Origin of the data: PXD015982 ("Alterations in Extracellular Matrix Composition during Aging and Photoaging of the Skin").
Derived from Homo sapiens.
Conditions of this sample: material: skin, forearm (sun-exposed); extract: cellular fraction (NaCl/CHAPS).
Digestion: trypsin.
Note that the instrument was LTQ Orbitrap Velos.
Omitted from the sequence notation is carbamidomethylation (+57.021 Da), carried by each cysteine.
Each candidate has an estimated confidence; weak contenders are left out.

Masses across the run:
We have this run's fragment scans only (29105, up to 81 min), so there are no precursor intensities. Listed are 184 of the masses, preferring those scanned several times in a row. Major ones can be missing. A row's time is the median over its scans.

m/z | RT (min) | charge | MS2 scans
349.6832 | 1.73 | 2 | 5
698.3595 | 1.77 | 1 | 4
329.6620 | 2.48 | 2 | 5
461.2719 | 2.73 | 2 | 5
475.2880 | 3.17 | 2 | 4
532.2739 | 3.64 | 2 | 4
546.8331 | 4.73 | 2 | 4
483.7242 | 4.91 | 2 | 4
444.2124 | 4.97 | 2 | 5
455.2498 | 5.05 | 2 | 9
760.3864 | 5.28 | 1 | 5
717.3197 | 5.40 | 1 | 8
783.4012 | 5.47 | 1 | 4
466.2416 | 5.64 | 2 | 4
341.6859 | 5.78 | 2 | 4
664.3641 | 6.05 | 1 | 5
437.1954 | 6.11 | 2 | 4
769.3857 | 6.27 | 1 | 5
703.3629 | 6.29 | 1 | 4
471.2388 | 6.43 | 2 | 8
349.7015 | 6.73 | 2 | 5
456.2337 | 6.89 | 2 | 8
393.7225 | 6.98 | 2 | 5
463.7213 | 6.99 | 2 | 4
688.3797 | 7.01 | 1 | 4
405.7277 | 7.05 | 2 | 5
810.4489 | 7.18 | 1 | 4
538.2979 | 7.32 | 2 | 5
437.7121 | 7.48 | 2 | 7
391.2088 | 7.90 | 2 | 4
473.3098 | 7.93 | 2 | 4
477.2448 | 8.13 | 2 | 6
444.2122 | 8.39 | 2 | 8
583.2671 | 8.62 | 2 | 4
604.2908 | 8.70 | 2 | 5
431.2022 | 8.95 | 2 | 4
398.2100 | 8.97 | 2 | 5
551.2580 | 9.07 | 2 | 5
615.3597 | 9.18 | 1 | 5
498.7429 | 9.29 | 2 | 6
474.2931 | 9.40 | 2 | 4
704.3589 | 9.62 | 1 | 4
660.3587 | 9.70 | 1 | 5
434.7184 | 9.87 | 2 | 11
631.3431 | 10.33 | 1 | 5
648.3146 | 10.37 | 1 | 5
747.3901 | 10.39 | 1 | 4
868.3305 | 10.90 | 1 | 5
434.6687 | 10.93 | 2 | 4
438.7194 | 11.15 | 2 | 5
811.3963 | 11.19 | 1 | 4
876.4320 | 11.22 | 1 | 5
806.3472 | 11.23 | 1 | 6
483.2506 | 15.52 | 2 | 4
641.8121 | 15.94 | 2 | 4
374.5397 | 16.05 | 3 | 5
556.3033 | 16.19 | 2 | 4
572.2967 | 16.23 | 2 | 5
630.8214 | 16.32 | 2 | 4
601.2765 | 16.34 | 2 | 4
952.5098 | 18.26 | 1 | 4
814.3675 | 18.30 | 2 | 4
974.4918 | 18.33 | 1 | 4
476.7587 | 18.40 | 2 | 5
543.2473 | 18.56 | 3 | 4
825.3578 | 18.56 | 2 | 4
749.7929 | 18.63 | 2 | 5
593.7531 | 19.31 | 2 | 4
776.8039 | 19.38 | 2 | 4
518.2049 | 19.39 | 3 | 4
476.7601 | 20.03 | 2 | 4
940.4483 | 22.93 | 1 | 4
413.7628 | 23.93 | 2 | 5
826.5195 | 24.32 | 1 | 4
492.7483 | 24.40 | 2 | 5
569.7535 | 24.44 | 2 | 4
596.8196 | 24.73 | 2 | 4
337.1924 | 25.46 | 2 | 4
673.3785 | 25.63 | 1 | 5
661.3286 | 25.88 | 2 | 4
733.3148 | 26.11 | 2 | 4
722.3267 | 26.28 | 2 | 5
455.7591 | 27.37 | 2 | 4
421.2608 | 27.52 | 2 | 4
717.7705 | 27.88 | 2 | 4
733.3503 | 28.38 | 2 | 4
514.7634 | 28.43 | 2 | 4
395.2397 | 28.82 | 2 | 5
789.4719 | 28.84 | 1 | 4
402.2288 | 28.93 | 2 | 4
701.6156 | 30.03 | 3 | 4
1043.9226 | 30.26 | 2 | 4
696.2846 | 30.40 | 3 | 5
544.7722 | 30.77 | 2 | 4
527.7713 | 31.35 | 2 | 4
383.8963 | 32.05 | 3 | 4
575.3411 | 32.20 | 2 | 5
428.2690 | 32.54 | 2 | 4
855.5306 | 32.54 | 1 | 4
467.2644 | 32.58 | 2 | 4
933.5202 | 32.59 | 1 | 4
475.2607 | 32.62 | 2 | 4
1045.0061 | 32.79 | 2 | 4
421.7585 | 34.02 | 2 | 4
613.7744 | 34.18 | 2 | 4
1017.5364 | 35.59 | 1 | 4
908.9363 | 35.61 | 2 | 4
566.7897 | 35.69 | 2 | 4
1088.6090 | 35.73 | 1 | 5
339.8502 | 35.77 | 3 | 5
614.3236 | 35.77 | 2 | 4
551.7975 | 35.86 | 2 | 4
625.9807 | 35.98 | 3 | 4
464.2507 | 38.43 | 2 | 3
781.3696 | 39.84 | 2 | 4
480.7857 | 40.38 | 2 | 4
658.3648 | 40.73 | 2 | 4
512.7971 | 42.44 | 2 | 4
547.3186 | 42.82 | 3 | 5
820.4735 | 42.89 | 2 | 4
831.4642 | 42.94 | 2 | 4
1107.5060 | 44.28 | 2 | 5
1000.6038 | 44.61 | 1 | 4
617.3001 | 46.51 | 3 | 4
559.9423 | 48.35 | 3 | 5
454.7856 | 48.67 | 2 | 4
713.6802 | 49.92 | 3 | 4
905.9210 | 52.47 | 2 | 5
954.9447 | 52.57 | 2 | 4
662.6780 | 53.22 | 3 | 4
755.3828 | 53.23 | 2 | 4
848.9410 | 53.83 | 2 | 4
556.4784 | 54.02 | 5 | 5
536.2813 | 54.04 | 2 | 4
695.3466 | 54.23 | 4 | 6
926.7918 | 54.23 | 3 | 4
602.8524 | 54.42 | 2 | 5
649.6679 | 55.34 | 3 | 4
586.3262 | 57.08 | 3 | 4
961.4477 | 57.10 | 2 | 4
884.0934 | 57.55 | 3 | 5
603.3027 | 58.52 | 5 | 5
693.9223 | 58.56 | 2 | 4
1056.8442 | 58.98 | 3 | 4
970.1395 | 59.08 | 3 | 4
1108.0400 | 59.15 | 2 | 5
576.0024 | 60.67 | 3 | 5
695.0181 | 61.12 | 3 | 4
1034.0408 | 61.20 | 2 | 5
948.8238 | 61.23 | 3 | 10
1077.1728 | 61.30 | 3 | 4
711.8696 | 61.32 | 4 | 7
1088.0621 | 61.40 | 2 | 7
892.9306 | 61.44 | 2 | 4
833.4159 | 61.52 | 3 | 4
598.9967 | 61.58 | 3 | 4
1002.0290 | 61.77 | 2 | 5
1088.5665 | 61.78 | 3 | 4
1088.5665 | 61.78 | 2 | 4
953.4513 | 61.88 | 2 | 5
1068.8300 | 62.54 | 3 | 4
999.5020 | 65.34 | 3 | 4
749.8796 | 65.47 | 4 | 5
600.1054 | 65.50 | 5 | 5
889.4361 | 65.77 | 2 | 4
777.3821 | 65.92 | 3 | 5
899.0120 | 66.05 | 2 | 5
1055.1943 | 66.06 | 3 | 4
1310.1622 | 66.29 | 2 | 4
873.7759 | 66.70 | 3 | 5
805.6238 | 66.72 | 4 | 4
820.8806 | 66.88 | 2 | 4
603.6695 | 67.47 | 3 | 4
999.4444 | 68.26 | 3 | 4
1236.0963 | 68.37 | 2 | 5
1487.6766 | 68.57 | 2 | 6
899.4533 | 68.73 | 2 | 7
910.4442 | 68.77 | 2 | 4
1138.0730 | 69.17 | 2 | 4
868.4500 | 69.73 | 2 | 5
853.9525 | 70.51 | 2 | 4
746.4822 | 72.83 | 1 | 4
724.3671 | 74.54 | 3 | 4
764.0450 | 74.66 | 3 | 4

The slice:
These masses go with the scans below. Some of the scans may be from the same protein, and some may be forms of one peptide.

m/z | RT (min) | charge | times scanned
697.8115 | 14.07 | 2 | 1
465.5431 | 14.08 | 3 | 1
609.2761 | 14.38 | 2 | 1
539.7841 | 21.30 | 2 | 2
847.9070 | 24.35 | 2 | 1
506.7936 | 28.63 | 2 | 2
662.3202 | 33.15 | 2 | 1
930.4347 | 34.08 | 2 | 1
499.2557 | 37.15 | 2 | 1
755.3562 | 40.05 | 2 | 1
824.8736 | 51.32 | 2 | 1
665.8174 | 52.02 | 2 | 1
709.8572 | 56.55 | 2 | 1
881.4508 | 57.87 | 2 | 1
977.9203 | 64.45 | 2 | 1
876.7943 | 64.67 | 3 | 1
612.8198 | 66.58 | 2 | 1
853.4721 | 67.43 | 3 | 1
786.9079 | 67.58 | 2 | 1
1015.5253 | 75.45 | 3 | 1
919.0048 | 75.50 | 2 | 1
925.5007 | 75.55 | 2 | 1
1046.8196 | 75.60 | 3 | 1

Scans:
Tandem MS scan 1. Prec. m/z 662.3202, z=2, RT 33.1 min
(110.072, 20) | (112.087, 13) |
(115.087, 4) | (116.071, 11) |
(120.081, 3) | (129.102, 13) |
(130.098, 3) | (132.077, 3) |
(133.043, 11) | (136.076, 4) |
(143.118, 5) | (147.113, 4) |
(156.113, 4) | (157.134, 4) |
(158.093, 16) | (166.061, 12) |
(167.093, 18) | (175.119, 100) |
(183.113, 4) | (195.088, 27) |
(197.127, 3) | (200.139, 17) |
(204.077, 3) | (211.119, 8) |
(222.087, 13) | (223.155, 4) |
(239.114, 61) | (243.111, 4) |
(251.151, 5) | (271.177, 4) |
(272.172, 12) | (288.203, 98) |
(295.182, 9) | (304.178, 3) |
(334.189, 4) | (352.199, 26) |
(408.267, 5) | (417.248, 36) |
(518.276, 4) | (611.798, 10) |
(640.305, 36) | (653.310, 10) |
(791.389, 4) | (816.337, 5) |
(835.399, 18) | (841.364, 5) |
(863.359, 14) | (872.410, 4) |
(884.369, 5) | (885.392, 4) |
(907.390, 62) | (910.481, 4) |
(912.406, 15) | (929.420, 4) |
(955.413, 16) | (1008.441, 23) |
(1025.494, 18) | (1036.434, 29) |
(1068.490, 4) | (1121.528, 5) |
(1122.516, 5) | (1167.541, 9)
Peptide matches:
#1 THLAPYSDELR + a sodium ion in place of a proton (+21.982 Da) (site open): strong, 90%
Identified fragments: 175.119 y1 | 288.203 y2 | 907.390 b8 | 239.114 b2 | 417.248 y3 | 1036.434 b9 | 352.199 b3 | 1008.441 a9 | 110.072 immonium H | 955.413 y8-NH3 | 158.093 y1-NH3 | 112.087 immonium R-NH3 | 611.798 y10^2 | 653.310 precursor-H2O^2 | 211.119 a2 | 884.369 y7-NH3 | 251.151 internal HL | 271.177 y2-NH3 | 1068.490 y9-NH3 | 136.076 immonium Y | 223.155 internal HL-CO | 334.189 b3-H2O

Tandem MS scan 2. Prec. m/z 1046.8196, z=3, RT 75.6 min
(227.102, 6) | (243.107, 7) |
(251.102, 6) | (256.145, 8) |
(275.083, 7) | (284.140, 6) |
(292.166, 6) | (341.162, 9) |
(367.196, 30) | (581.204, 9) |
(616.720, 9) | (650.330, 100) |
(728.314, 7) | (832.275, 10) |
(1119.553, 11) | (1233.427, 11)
Peptide matches:
#1 NCDDPETEEAALVAIDYINQNLPWGYK: weak, 60%
Identified fragments: 650.330 y5 | 367.196 y3 | 1119.553 y9 | 832.275 b7 | 341.162 internal PWG | 256.145 internal PW-CO | 275.083 b2 | 243.107 internal NQ | 284.140 internal PW | 227.102 internal PE | 292.166 y2-H2O

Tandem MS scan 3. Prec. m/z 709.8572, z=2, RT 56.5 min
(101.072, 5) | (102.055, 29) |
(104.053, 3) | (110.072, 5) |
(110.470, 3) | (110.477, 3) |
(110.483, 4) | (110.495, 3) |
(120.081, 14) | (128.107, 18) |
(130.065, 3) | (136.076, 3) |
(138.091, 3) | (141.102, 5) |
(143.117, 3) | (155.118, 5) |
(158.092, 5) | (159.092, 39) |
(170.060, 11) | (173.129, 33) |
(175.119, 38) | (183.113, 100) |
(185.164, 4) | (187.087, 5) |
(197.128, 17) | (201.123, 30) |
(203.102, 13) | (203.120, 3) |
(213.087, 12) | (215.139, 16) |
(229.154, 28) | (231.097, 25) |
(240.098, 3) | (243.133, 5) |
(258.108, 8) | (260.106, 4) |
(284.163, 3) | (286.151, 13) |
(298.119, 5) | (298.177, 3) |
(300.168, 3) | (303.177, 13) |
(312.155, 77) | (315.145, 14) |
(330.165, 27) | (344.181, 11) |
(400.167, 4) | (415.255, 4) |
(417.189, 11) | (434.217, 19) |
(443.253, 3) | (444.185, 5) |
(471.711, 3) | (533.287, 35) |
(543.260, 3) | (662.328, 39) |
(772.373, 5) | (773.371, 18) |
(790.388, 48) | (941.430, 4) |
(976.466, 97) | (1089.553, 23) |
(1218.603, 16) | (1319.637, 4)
Peptide matches:
#1 VTEIWQEVMQR: very strong, 99%
Identified fragments: 183.113 b2-H2O | 976.466 y7 | 312.155 b3-H2O | 790.388 y6 | 159.092 immonium W | 662.328 y5 | 175.119 y1 | 533.287 y4 | 173.129 a2 | 201.123 b2 | 102.055 immonium E | 330.165 b3 | 231.097 internal TE | 1089.553 y8 | 434.217 y3 | 1218.603 y9 | 215.139 internal EI-CO | 315.145 internal WQ | 203.102 internal TE-CO | 303.177 y2 | 286.151 y2-NH3 | 213.087 internal TE-H2O | 417.189 y3-NH3 | 344.181 internal TEI | 258.108 internal QE | 772.373 y6-H2O | 444.185 internal WQE | 243.133 internal EI | 158.092 y1-NH3 | 101.072 immonium Q | 1319.637 y10 | 260.106 internal MQ | 415.255 a4 | 443.253 b4 | 104.053 immonium M | 300.168 internal IW | 240.098 internal QE-H2O

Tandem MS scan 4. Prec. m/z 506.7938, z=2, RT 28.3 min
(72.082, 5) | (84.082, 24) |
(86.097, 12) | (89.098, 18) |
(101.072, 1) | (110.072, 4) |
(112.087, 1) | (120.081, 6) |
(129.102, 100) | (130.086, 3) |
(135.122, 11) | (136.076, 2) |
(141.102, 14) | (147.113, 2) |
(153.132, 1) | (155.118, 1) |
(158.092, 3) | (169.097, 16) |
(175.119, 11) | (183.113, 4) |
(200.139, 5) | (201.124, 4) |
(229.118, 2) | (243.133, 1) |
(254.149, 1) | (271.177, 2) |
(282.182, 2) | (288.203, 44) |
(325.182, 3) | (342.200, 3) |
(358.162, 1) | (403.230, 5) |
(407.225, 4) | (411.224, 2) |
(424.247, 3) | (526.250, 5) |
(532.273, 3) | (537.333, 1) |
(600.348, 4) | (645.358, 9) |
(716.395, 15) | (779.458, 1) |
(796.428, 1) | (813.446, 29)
Peptide matches:
#1 AKPALEDLR: very strong, 99%
Identified fragments: 288.203 y2 | 813.446 y7 | 84.082 immonium K-NH3 | 716.395 y6 | 86.097 immonium L/I | 175.119 y1 | 645.358 y5 | 200.139 b2 | 403.230 y3 | 526.250 internal PALED | 183.113 b2-NH3 | 407.225 y7^2 | 158.092 y1-NH3 | 532.273 y4 | 282.182 internal PAL | 411.224 b8-NH3^2 | 271.177 y2-NH3 | 358.162 internal LED | 112.087 immonium R-NH3

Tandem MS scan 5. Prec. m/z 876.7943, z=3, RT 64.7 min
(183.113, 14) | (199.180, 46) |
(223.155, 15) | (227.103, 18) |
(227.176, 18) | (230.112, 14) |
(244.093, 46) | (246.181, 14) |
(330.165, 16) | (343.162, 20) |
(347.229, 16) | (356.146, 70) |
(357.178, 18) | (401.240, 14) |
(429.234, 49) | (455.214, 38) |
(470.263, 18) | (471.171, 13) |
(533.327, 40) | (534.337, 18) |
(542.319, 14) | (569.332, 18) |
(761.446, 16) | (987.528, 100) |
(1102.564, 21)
Peptide matches:
#1 LIDQVVQTALSETQDPEEVSVTVK: strong, 90%
Identified fragments: 987.528 y9 | 356.146 internal PEE | 244.093 internal DQ | 199.180 a2 | 533.327 y5 | 455.214 internal PEEV | 1102.564 y10 | 343.162 internal DQV | 470.263 b4 | 227.103 internal PE | 569.332 b5 | 227.176 b2 | 357.178 internal IDQ | 347.229 y3 | 330.165 internal LSE | 761.446 y7 | 230.112 internal QT | 246.181 y2 | 471.171 internal DPEE

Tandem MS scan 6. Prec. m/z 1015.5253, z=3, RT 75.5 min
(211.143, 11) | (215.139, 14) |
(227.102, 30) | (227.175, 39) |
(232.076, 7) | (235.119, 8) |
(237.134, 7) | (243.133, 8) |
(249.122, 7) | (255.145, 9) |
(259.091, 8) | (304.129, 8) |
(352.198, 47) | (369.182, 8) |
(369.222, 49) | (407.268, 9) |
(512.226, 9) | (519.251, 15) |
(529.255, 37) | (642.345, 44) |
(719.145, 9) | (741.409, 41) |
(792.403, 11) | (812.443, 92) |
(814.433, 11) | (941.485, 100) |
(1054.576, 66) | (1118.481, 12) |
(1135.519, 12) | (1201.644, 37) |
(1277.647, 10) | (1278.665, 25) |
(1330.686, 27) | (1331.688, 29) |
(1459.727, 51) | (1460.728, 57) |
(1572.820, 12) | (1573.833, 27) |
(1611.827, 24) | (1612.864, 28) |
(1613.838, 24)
Peptide matches:
#1 LLYGTEVHTDTNKIEEFLEAVLCPPR: strong, 90%
Identified fragments: 941.485 y8 | 812.443 y7 | 1054.576 y9 | 1460.728 y12 13C | 1459.727 y12 | 369.222 y3 | 352.198 y3-NH3 | 642.345 y5 | 741.409 y6 | 227.175 b2 | 529.255 y4 | 1201.644 y10 | 1331.688 y11 13C | 1330.686 y11 | 215.139 internal IE-CO | 1572.820 y13 | 255.145 y2-NH3 | 512.226 y4-NH3 | 243.133 internal IE | 259.091 internal EE | 237.134 internal VH

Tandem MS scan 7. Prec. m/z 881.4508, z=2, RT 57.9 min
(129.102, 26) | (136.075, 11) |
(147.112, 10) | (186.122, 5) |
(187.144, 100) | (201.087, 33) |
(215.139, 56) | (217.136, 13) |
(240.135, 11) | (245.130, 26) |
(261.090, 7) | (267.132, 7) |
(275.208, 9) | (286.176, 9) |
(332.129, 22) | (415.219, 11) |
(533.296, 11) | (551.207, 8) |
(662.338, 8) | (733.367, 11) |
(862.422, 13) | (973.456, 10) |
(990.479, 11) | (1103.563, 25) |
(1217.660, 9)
Peptide matches:
#1 TLAEMLLQEAEEEKK: very strong, 99%
Identified fragments: 187.144 a2 | 215.139 b2 | 201.087 internal AE | 129.102 y1-H2O | 1103.563 y9 | 332.129 internal AEM | 862.422 y7 | 733.367 y6 | 990.479 y8 | 415.219 b4 | 533.296 y4 | 973.456 y8-NH3 | 147.112 y1 | 286.176 b3 | 275.208 y2 | 662.338 y5 | 261.090 internal EM

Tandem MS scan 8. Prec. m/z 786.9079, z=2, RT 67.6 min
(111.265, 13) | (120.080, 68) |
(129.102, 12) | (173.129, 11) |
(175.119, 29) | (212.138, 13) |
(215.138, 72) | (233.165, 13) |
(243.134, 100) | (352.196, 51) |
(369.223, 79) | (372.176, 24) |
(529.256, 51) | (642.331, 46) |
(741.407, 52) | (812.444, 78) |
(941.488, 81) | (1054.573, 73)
Compared with scan 6, the neutral mass is about 1471.75 Da lighter. Shared peaks include that scan's y3, y4, y6, y7, y8 and y9.
Peptide matches:
#1 IEEFLEAVLCPPR: very strong, 99%
Identified fragments: 243.134 b2 | 941.488 y8 | 369.223 y3 | 812.444 y7 | 1054.573 y9 | 215.138 a2 | 120.080 immonium F | 741.407 y6 | 352.196 y3-NH3 | 529.256 y4 | 175.119 y1 | 372.176 b3

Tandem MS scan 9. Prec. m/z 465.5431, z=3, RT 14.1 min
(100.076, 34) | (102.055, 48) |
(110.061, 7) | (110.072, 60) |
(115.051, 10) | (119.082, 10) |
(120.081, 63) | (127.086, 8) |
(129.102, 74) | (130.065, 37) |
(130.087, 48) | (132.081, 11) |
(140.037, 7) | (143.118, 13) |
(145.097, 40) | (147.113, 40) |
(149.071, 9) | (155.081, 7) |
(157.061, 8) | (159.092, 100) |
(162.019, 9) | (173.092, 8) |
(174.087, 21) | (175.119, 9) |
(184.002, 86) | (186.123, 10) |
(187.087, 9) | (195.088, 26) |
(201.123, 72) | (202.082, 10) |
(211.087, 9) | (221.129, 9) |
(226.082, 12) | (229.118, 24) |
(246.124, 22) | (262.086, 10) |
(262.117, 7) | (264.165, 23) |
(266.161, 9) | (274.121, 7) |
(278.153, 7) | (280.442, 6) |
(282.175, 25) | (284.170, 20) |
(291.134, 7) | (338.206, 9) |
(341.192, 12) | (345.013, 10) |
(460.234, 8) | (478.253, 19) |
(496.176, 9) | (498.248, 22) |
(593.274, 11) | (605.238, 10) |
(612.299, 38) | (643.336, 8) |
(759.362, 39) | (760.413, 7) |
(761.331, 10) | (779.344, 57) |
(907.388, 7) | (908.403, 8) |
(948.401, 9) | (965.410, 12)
Peptide matches:
#1 VENSWGEDHGHK: very strong, 99%
Identified fragments: 159.092 immonium W | 129.102 y1-H2O | 201.123 a2 | 110.072 immonium H | 779.344 y7 | 102.055 immonium E | 130.087 y1-NH3 | 147.113 y1 | 229.118 b2 | 284.170 y2 | 478.253 y4 | 965.410 y8 | 341.192 y3 | 593.274 y5 | 761.331 y7-H2O | 948.401 y8-NH3 | 266.161 y2-H2O

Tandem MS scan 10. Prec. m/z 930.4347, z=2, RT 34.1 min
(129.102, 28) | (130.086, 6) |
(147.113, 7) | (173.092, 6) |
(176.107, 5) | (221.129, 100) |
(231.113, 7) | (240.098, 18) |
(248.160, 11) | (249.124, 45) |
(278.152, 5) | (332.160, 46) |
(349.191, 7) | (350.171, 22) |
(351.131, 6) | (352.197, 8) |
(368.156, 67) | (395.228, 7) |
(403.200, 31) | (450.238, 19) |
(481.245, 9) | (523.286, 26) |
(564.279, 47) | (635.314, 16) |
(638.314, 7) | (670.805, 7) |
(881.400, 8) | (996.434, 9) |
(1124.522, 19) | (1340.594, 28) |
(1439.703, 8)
Peptide matches:
#1 TFTAVSEKDDQDGAFTK: very strong, 99%
Identified fragments: 221.129 a2 | 332.160 b3-H2O | 249.124 b2 | 403.200 b4-H2O | 129.102 y1-H2O | 1340.594 y12 | 523.286 y5 | 350.171 b3 | 1124.522 y10 | 248.160 y2 | 996.434 y9 | 881.400 y8 | 147.113 y1 | 395.228 y3 | 231.113 b2-H2O | 670.805 y12^2 | 638.314 y6 | 130.086 y1-NH3 | 173.092 internal TA

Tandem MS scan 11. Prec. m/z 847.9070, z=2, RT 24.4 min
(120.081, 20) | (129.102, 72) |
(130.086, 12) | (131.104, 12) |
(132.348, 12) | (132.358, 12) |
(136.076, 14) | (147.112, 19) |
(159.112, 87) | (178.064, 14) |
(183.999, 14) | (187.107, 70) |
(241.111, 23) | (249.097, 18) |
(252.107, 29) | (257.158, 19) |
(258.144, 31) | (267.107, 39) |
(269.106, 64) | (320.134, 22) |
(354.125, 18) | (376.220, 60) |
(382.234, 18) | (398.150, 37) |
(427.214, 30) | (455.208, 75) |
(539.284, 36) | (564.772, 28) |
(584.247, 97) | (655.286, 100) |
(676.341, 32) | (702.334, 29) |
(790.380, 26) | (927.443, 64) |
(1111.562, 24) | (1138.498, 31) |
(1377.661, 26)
Peptide matches:
#1 SVMHEALHNHYTQK: very strong, 99%
Identified fragments: 655.286 b6 | 584.247 b5 | 159.112 a2 | 455.208 b4 | 129.102 y1-H2O | 187.107 b2 | 927.443 y7 | 269.106 internal MH | 376.220 y3 | 267.107 internal HE | 398.150 internal MHE | 539.284 y4 | 676.341 y5 | 258.144 y2-NH3 | 427.214 a4 | 252.107 internal HN | 1377.661 y11 | 790.380 y6 | 1111.562 y9 | 241.111 internal MH-CO | 147.112 y1 | 257.158 y2-H2O | 249.097 internal HE-H2O | 136.076 immonium Y | 130.086 y1-NH3

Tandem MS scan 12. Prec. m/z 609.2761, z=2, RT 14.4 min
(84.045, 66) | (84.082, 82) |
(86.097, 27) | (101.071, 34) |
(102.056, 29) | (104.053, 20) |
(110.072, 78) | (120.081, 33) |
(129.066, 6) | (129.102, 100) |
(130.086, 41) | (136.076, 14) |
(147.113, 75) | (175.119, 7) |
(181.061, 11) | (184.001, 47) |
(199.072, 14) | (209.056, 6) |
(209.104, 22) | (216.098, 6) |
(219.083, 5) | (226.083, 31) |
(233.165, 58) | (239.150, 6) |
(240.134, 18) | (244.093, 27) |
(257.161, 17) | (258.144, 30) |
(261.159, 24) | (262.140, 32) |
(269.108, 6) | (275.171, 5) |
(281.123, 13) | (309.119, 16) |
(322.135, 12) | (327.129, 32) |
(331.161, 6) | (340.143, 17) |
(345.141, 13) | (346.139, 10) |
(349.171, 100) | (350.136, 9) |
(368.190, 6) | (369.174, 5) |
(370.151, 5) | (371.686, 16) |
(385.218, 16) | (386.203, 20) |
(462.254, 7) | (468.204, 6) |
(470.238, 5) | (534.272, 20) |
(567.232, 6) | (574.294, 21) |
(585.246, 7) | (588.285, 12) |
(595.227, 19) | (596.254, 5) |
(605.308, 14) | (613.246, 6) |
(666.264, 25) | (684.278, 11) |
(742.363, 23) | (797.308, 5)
Peptide matches:
#1 ENTMHAMQQK: very strong, 99%
Identified fragments: 129.102 y1-H2O | 84.082 immonium K-NH3 | 110.072 immonium H | 147.113 y1 | 84.045 immonium E-H2O | 130.086 y1-NH3 | 101.071 immonium Q | 327.129 b3-H2O | 226.083 b2-H2O | 258.144 y2-NH3 | 102.056 a1 | 244.093 b2 | 666.264 b6-H2O | 742.363 y6 | 534.272 y4 | 104.053 immonium M | 386.203 y3-NH3 | 595.227 b5-H2O | 257.161 y2-H2O | 340.143 internal MHA | 371.686 y6^2 | 385.218 y3-H2O | 605.308 y5 | 345.141 b3 | 588.285 y5-NH3 | 684.278 b6 | 585.246 a5 | 216.098 a2 | 613.246 b5 | 468.204 internal HAMQ | 275.171 y2 | 797.308 b7-H2O

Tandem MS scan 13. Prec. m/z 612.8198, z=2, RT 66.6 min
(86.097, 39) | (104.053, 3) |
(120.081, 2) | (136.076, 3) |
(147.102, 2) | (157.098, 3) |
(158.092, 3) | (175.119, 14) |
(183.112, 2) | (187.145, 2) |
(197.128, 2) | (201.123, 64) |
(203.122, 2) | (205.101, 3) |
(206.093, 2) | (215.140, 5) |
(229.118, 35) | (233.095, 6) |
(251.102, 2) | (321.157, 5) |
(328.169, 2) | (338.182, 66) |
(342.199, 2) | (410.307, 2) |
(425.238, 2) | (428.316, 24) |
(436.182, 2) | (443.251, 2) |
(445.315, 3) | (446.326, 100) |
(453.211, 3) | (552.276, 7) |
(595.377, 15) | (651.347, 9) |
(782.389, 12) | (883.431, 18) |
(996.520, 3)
Peptide matches:
#1 DLLTMVVDYR: very strong, 99%
Identified fragments: 338.182 y2 | 201.123 a2 | 86.097 immonium L/I | 229.118 b2 | 883.431 y7 | 175.119 y1 | 782.389 y6 | 651.347 y5 | 552.276 y4 | 233.095 internal TM | 215.140 internal LT | 321.157 y2-NH3 | 104.053 immonium M | 205.101 internal TM-CO | 158.092 y1-NH3 | 136.076 immonium Y | 453.211 y3 | 996.520 y8 | 436.182 y3-NH3 | 425.238 b4-H2O | 443.251 b4 | 197.128 internal LT-H2O | 187.145 internal LT-CO | 342.199 b3

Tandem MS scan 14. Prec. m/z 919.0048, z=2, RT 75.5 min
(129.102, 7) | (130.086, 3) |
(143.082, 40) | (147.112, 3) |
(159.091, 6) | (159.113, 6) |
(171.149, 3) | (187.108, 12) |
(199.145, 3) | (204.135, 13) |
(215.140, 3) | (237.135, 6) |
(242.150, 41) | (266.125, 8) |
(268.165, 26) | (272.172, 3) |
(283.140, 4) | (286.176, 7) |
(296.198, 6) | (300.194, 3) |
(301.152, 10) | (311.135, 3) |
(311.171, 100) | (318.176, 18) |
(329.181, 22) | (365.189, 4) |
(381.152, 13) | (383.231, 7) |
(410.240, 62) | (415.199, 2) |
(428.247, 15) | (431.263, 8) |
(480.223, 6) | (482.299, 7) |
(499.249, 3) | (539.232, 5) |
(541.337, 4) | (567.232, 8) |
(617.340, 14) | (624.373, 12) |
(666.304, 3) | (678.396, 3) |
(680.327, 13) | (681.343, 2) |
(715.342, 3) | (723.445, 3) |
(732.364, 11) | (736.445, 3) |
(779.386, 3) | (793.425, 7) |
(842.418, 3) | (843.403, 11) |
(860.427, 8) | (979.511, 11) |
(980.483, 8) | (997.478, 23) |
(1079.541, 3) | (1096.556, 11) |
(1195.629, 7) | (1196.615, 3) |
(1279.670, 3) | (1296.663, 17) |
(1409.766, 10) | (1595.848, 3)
Peptide matches:
#1 (carb)-VVSVLTVVHQDWLNGK: strong, 90%
Identified fragments: 311.171 b3-H2O | 410.240 b4-H2O | 242.150 b2 | 143.082 b1 | 268.165 internal VSV-H2O | 997.478 y8 | 329.181 b3 | 318.176 y3 | 1296.663 y11 | 428.247 b4 | 617.340 y5 | 204.135 y2 | 381.152 internal HQD | 624.373 b6-H2O | 187.108 y2-NH3 | 843.403 y7-NH3 | 1096.556 y9 | 732.364 y6 | 1409.766 y12 | 301.152 y3-NH3 | 860.427 y7 | 567.232 internal HQDW | 431.263 y4 | 266.125 internal HQ | 1195.629 y10 | 129.102 y1-H2O | 286.176 internal VSV | 480.223 internal VHQD | 159.091 immonium W | 237.135 internal VH | 541.337 b5 | 1079.541 y9-NH3 | 130.086 y1-NH3 | 723.445 b7-H2O | 842.418 y7-H2O | 171.149 internal VV-CO | 499.249 y8^2 | 199.145 internal VV | 215.140 internal LT | 1595.848 y14 | 147.112 y1 | 300.194 internal SVL | 715.342 y6-NH3 | 415.199 internal DWL

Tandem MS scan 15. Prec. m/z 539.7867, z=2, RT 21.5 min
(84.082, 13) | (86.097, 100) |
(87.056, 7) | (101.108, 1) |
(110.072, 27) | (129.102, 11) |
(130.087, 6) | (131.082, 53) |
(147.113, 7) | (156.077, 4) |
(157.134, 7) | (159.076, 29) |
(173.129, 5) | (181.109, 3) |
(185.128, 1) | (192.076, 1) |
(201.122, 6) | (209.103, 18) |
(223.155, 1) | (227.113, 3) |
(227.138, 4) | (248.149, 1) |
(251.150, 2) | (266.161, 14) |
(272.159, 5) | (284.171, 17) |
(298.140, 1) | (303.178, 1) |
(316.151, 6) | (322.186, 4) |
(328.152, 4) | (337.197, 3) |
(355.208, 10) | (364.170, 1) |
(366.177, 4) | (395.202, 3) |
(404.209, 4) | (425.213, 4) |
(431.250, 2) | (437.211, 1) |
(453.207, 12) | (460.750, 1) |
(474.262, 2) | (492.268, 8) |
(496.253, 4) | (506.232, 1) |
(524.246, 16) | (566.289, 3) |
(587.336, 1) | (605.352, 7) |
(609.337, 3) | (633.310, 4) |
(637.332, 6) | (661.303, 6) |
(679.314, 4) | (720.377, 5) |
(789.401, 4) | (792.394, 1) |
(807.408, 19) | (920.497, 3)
Peptide matches:
#1 ASLKYHMTK: moderate, 80%
Identified fragments: 86.097 immonium L/I | 131.082 a2 | 159.076 b2 | 110.072 immonium H | 807.408 y6 | 84.082 immonium K-NH3 | 129.102 y1-H2O | 147.113 y1 | 130.087 y1-NH3 | 201.122 internal SL | 661.303 y5-H2O | 173.129 internal SL-CO | 272.159 b3 | 404.209 y6^2 | 789.401 y6-H2O | 679.314 y5 | 920.497 y7 | 395.202 y6-H2O^2 | 460.750 y7^2 | 101.108 immonium K

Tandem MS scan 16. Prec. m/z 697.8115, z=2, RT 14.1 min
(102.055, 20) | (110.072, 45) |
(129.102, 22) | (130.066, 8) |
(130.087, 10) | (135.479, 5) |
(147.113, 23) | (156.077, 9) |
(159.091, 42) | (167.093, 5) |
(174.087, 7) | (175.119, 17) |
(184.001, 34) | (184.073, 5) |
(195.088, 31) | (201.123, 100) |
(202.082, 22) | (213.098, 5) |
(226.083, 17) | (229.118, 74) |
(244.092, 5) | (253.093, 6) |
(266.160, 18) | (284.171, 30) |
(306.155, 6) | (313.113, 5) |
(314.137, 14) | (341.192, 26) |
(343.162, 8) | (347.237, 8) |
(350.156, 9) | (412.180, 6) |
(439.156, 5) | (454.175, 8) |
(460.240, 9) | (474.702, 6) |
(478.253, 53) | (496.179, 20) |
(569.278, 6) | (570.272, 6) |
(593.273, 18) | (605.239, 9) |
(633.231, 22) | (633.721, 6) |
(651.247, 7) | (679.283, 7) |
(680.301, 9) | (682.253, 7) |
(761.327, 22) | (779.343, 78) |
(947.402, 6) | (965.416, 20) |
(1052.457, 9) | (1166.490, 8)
The same neutral mass as scan 9, in a different charge state and at about the same time. Recurring here: scan 9's b2, y1, y2, y3, y4, y5, y7 and y8.
Peptide matches:
#1 VENSWGEDHGHK: very strong, 99%
Identified fragments: 201.123 a2 | 779.343 y7 | 229.118 b2 | 478.253 y4 | 110.072 immonium H | 159.091 immonium W | 195.088 internal HG | 284.171 y2 | 341.192 y3 | 147.113 y1 | 761.327 y7-H2O | 202.082 internal NS | 129.102 y1-H2O | 102.055 immonium E | 965.416 y8 | 266.160 y2-H2O | 593.273 y5 | 226.083 internal EN-H2O | 130.087 y1-NH3 | 1052.457 y9 | 460.240 y4-H2O | 1166.490 y10 | 343.162 b3 | 174.087 internal NS-CO | 947.402 y8-H2O | 412.180 b4-H2O | 253.093 internal DH | 474.702 y8-NH3^2 | 439.156 internal GEDH | 167.093 internal HG-CO | 244.092 internal EN | 184.073 internal NS-H2O

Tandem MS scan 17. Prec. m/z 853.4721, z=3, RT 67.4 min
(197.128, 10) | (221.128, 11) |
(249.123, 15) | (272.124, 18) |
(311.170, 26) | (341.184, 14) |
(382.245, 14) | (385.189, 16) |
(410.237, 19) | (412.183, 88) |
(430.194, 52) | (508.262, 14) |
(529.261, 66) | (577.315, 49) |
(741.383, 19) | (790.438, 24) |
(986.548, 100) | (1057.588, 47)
Peptide matches:
#1 (carb)-VETGVLKPGMVVTFAPVNVTTEVK: weak, 40%
Identified fragments: 986.548 y9 | 412.183 b4-H2O | 529.261 b5 | 430.194 b4 | 577.315 y5 | 1057.588 y10 | 311.170 internal PVN | 790.438 y7 | 410.237 internal PVNV | 272.124 b2 | 385.189 internal PGMV | 249.123 internal TF | 221.128 internal TF-CO | 197.128 internal PV

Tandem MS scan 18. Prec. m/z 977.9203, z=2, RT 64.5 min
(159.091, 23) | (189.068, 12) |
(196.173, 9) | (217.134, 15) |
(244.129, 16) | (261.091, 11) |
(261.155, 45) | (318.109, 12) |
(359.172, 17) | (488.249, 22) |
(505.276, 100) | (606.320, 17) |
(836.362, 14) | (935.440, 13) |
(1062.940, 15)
Peptide matches:
#1 AGMEGDWSWVDDTPFNK: strong, 90%
Identified fragments: 505.276 y4 | 261.155 y2 | 159.091 immonium W | 488.249 y4-NH3 | 606.320 y5 | 244.129 y2-NH3 | 836.362 y7 | 935.440 y8 | 189.068 internal GM | 318.109 internal GME | 261.091 internal ME

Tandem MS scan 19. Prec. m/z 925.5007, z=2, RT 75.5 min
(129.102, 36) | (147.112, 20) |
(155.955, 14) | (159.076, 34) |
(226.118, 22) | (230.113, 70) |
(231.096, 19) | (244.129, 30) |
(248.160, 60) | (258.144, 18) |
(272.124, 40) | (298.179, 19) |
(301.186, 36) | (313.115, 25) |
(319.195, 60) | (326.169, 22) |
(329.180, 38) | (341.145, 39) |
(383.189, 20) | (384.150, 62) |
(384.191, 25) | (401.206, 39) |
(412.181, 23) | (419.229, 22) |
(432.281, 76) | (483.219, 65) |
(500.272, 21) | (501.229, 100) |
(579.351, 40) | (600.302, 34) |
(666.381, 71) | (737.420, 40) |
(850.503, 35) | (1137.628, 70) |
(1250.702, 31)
Peptide matches:
#1 DGVSAAVISAELASFLATK: very strong, 99%
Identified fragments: 501.229 b6 | 432.281 y4 | 666.381 y6 | 230.113 internal SAA | 1137.628 y11 | 483.219 b6-H2O | 248.160 y2 | 319.195 y3 | 579.351 y5 | 272.124 b3 | 737.420 y7 | 401.206 internal ISAE | 341.145 b4-H2O | 329.180 internal VSAA | 301.186 y3-H2O | 129.102 y1-H2O | 850.503 y8 | 600.302 b7 | 159.076 internal SA | 1250.702 y12 | 244.129 a3 | 412.181 b5-H2O | 419.229 internal LASF | 147.112 y1 | 258.144 internal VSA

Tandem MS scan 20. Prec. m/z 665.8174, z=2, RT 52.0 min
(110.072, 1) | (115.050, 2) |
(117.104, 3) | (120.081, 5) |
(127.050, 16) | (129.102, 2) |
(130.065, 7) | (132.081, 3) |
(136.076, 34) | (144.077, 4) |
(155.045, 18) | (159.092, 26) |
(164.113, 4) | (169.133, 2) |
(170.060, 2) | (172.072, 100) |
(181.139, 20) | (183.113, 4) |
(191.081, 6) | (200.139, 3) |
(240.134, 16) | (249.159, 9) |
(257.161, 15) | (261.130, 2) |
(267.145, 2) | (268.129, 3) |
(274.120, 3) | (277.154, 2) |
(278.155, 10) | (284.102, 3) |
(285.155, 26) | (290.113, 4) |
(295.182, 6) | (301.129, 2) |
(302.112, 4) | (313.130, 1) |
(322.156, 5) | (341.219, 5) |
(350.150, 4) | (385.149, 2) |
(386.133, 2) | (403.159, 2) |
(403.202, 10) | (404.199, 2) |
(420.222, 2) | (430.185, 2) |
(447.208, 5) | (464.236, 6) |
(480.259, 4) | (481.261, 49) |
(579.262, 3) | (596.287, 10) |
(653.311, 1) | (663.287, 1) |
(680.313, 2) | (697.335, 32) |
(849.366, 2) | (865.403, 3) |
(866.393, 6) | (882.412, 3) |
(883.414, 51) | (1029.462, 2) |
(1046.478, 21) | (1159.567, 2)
Peptide matches:
#1 GNLYWTDWNR(+6): very strong, 99%
Identified fragments: 172.072 b2 | 883.414 y6 | 481.261 y3 | 136.076 immonium Y | 697.335 y5 | 285.155 b3 | 159.092 immonium W | 1046.478 y7 | 181.139 y1 | 155.045 b2-NH3 | 257.161 a3 | 278.155 y2-NH3 | 596.287 y4 | 249.159 internal LY-CO | 464.236 y3-NH3 | 866.393 y6-NH3 | 295.182 y2 | 322.156 internal YW-CO | 164.113 y1-NH3 | 350.150 internal YW | 144.077 a2 | 302.112 internal DW | 865.403 y6-H2O | 579.262 y4-NH3 | 268.129 b3-NH3 | 274.120 internal DW-CO | 1159.567 y8 | 267.145 b3-H2O | 403.159 internal WTD | 301.129 internal WN | 385.149 internal WTD-H2O | 277.154 internal LY | 680.313 y5-NH3

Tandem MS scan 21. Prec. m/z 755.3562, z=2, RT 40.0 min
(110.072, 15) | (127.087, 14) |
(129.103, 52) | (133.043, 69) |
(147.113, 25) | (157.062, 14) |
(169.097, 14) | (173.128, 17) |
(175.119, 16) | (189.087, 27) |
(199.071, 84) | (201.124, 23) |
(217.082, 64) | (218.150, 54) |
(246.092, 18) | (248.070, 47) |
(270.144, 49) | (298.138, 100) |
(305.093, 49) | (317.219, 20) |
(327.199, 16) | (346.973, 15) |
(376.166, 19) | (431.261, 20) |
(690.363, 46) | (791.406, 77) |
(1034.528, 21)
Peptide matches:
#1 DTVCSGVTGAMNVAK: very strong, 99%
Identified fragments: 298.138 b3-H2O | 199.071 b2-H2O | 791.406 y8 | 133.043 immonium C(cam) | 217.082 b2 | 218.150 y2 | 129.103 y1-H2O | 305.093 internal CSG | 248.070 internal CS | 690.363 y7 | 189.087 a2 | 147.113 y1 | 201.124 y2-NH3 | 1034.528 y11 | 317.219 y3 | 431.261 y4 | 246.092 internal MN

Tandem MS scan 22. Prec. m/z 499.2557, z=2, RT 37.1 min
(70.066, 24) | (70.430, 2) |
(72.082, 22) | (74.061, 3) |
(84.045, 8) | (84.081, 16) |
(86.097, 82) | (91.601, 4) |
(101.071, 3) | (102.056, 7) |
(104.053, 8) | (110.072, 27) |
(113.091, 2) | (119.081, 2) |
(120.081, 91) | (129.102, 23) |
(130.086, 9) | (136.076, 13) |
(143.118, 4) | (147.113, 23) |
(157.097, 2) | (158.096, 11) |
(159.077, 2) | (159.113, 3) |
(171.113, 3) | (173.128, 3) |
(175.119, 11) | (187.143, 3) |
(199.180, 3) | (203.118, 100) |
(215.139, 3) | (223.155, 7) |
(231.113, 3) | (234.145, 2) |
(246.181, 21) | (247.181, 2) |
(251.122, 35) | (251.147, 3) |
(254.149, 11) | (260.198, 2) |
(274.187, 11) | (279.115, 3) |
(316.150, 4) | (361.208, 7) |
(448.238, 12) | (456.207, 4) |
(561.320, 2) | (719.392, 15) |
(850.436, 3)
Peptide matches:
#1 FMGTISDVK: very strong, 99%
Identified fragments: 120.081 immonium F | 86.097 immonium L/I | 251.122 a2 | 147.113 y1 | 129.102 y1-H2O | 72.082 immonium V | 246.181 y2 | 84.081 immonium K-NH3 | 719.392 y7 | 448.238 y4 | 130.086 y1-NH3 | 104.053 immonium M | 361.208 y3 | 316.150 internal ISD | 187.143 internal TI-CO | 215.139 internal TI | 850.436 y8 | 279.115 b2 | 74.061 immonium T | 561.320 y5 | 159.077 internal GT

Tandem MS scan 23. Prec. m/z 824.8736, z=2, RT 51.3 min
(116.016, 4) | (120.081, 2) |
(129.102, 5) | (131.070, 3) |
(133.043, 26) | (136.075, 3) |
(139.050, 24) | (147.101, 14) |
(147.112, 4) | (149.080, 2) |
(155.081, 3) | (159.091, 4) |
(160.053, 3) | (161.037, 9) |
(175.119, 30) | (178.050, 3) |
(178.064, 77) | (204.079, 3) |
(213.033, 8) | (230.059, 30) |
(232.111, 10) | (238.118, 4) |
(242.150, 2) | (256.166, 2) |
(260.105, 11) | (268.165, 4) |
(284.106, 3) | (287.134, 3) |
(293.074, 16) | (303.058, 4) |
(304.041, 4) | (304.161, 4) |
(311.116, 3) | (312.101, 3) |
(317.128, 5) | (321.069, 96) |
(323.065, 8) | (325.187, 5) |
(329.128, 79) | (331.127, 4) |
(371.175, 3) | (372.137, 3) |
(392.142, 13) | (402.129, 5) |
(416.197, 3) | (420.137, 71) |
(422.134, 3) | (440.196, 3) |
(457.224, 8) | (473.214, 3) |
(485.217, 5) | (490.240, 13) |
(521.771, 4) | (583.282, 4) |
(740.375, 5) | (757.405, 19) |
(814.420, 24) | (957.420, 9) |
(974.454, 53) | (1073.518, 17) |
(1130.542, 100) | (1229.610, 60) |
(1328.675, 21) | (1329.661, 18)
Peptide matches:
#1 CCVVGVCGPGLWER: very strong, 99%
Identified fragments: 1130.542 y10 | 321.069 b2 | 420.137 b3 | 1229.610 y11 | 974.454 y8 | 175.119 y1 | 133.043 a1 | 814.420 y7 | 1328.675 y12 | 757.405 y6 | 1073.518 y9 | 293.074 a2 | 490.240 y3 | 392.142 a3 | 260.105 internal CV | 232.111 internal CV-CO | 957.420 y8-NH3 | 402.129 b3-H2O | 317.128 internal GVC | 740.375 y6-NH3 | 325.187 internal GPGL | 304.161 y2 | 268.165 internal PGL | 303.058 b2-H2O | 159.091 immonium W | 473.214 y3-NH3 | 155.081 internal GP | 416.197 internal CVVG | 287.134 y2-NH3 | 372.137 internal CGPG | 256.166 internal VVG

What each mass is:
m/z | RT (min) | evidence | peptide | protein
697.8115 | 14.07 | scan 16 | VENSWGEDHGHK | BLMH
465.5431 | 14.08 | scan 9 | VENSWGEDHGHK | BLMH
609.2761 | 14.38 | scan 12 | ENTMHAMQQK | ACTN1
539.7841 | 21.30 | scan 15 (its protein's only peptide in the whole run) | ASLKYHMTK (uncertain) | ZNF276, if the peptide is right (rests on one peptide)
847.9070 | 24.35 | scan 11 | SVMHEALHNHYTQK | Immunoglobulin gamma-1 heavy chain (P0DOX5) (or a close relative)
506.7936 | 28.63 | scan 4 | AKPALEDLR | APOA1
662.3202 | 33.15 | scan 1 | THLAPYSDELR and a sodium ion in place of a proton (+21.982 Da), position not fixed by the fragments | APOA1
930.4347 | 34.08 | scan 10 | TFTAVSEKDDQDGAFTK | BLMH
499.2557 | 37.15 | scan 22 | FMGTISDVK | CD207
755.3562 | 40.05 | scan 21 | DTVCSGVTGAMNVAK | PLIN4
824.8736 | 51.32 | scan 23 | CCVVGVCGPGLWER | SOD3
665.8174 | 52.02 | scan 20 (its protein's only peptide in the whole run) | GNLYWTDWNR(+6) | NID1 (or a close relative) (rests on one peptide)
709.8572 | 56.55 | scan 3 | VTEIWQEVMQR | SOD3
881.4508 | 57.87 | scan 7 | TLAEMLLQEAEEEKK | OLFML1
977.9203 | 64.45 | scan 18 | AGMEGDWSWVDDTPFNK | CD207
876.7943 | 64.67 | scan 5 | LIDQVVQTALSETQDPEEVSVTVK | CLTC
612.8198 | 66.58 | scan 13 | DLLTMVVDYR | PEA15
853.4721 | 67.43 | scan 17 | (carb)-VETGVLKPGMVVTFAPVNVTTEVK (only a guess) | EEF1A1 (or a close relative), if the peptide is right
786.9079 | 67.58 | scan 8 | IEEFLEAVLCPPR | CLIC1
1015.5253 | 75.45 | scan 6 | LLYGTEVHTDTNKIEEFLEAVLCPPR | CLIC1
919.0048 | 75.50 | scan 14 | (carb)-VVSVLTVVHQDWLNGK | IGHG2
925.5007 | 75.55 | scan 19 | DGVSAAVISAELASFLATK | PGM2
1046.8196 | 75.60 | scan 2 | NCDDPETEEAALVAIDYINQNLPWGYK (uncertain) | AHSG, if the peptide is right

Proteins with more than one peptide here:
- Scans 1 and 4: 2 peptides of Apolipoprotein A-I (APOA1, P02647). These scans cover residues 185-195 and 231-239 of its 267 residues.
- Scans 3 and 23: 2 peptides of Extracellular superoxide dismutase [Cu-Zn] (SOD3, P08294). These scans cover residues 42-52 and 207-220 of its 240 residues.
- Scans 6 and 8: 2 peptides of Chloride intracellular channel protein 1 (CLIC1, O00299). These scans cover residues 67-92 of its 241 residues.
- Scans 9, 10 and 16: 2 peptides of Bleomycin hydrolase (BLMH, Q13867). These scans cover residues 375-391 and 394-405 of its 455 residues.
- Scans 18 and 22: 2 peptides of C-type lectin domain family 4 member K (CD207, Q9UJ71). These scans cover residues 67-75 and 258-274 of its 328 residues.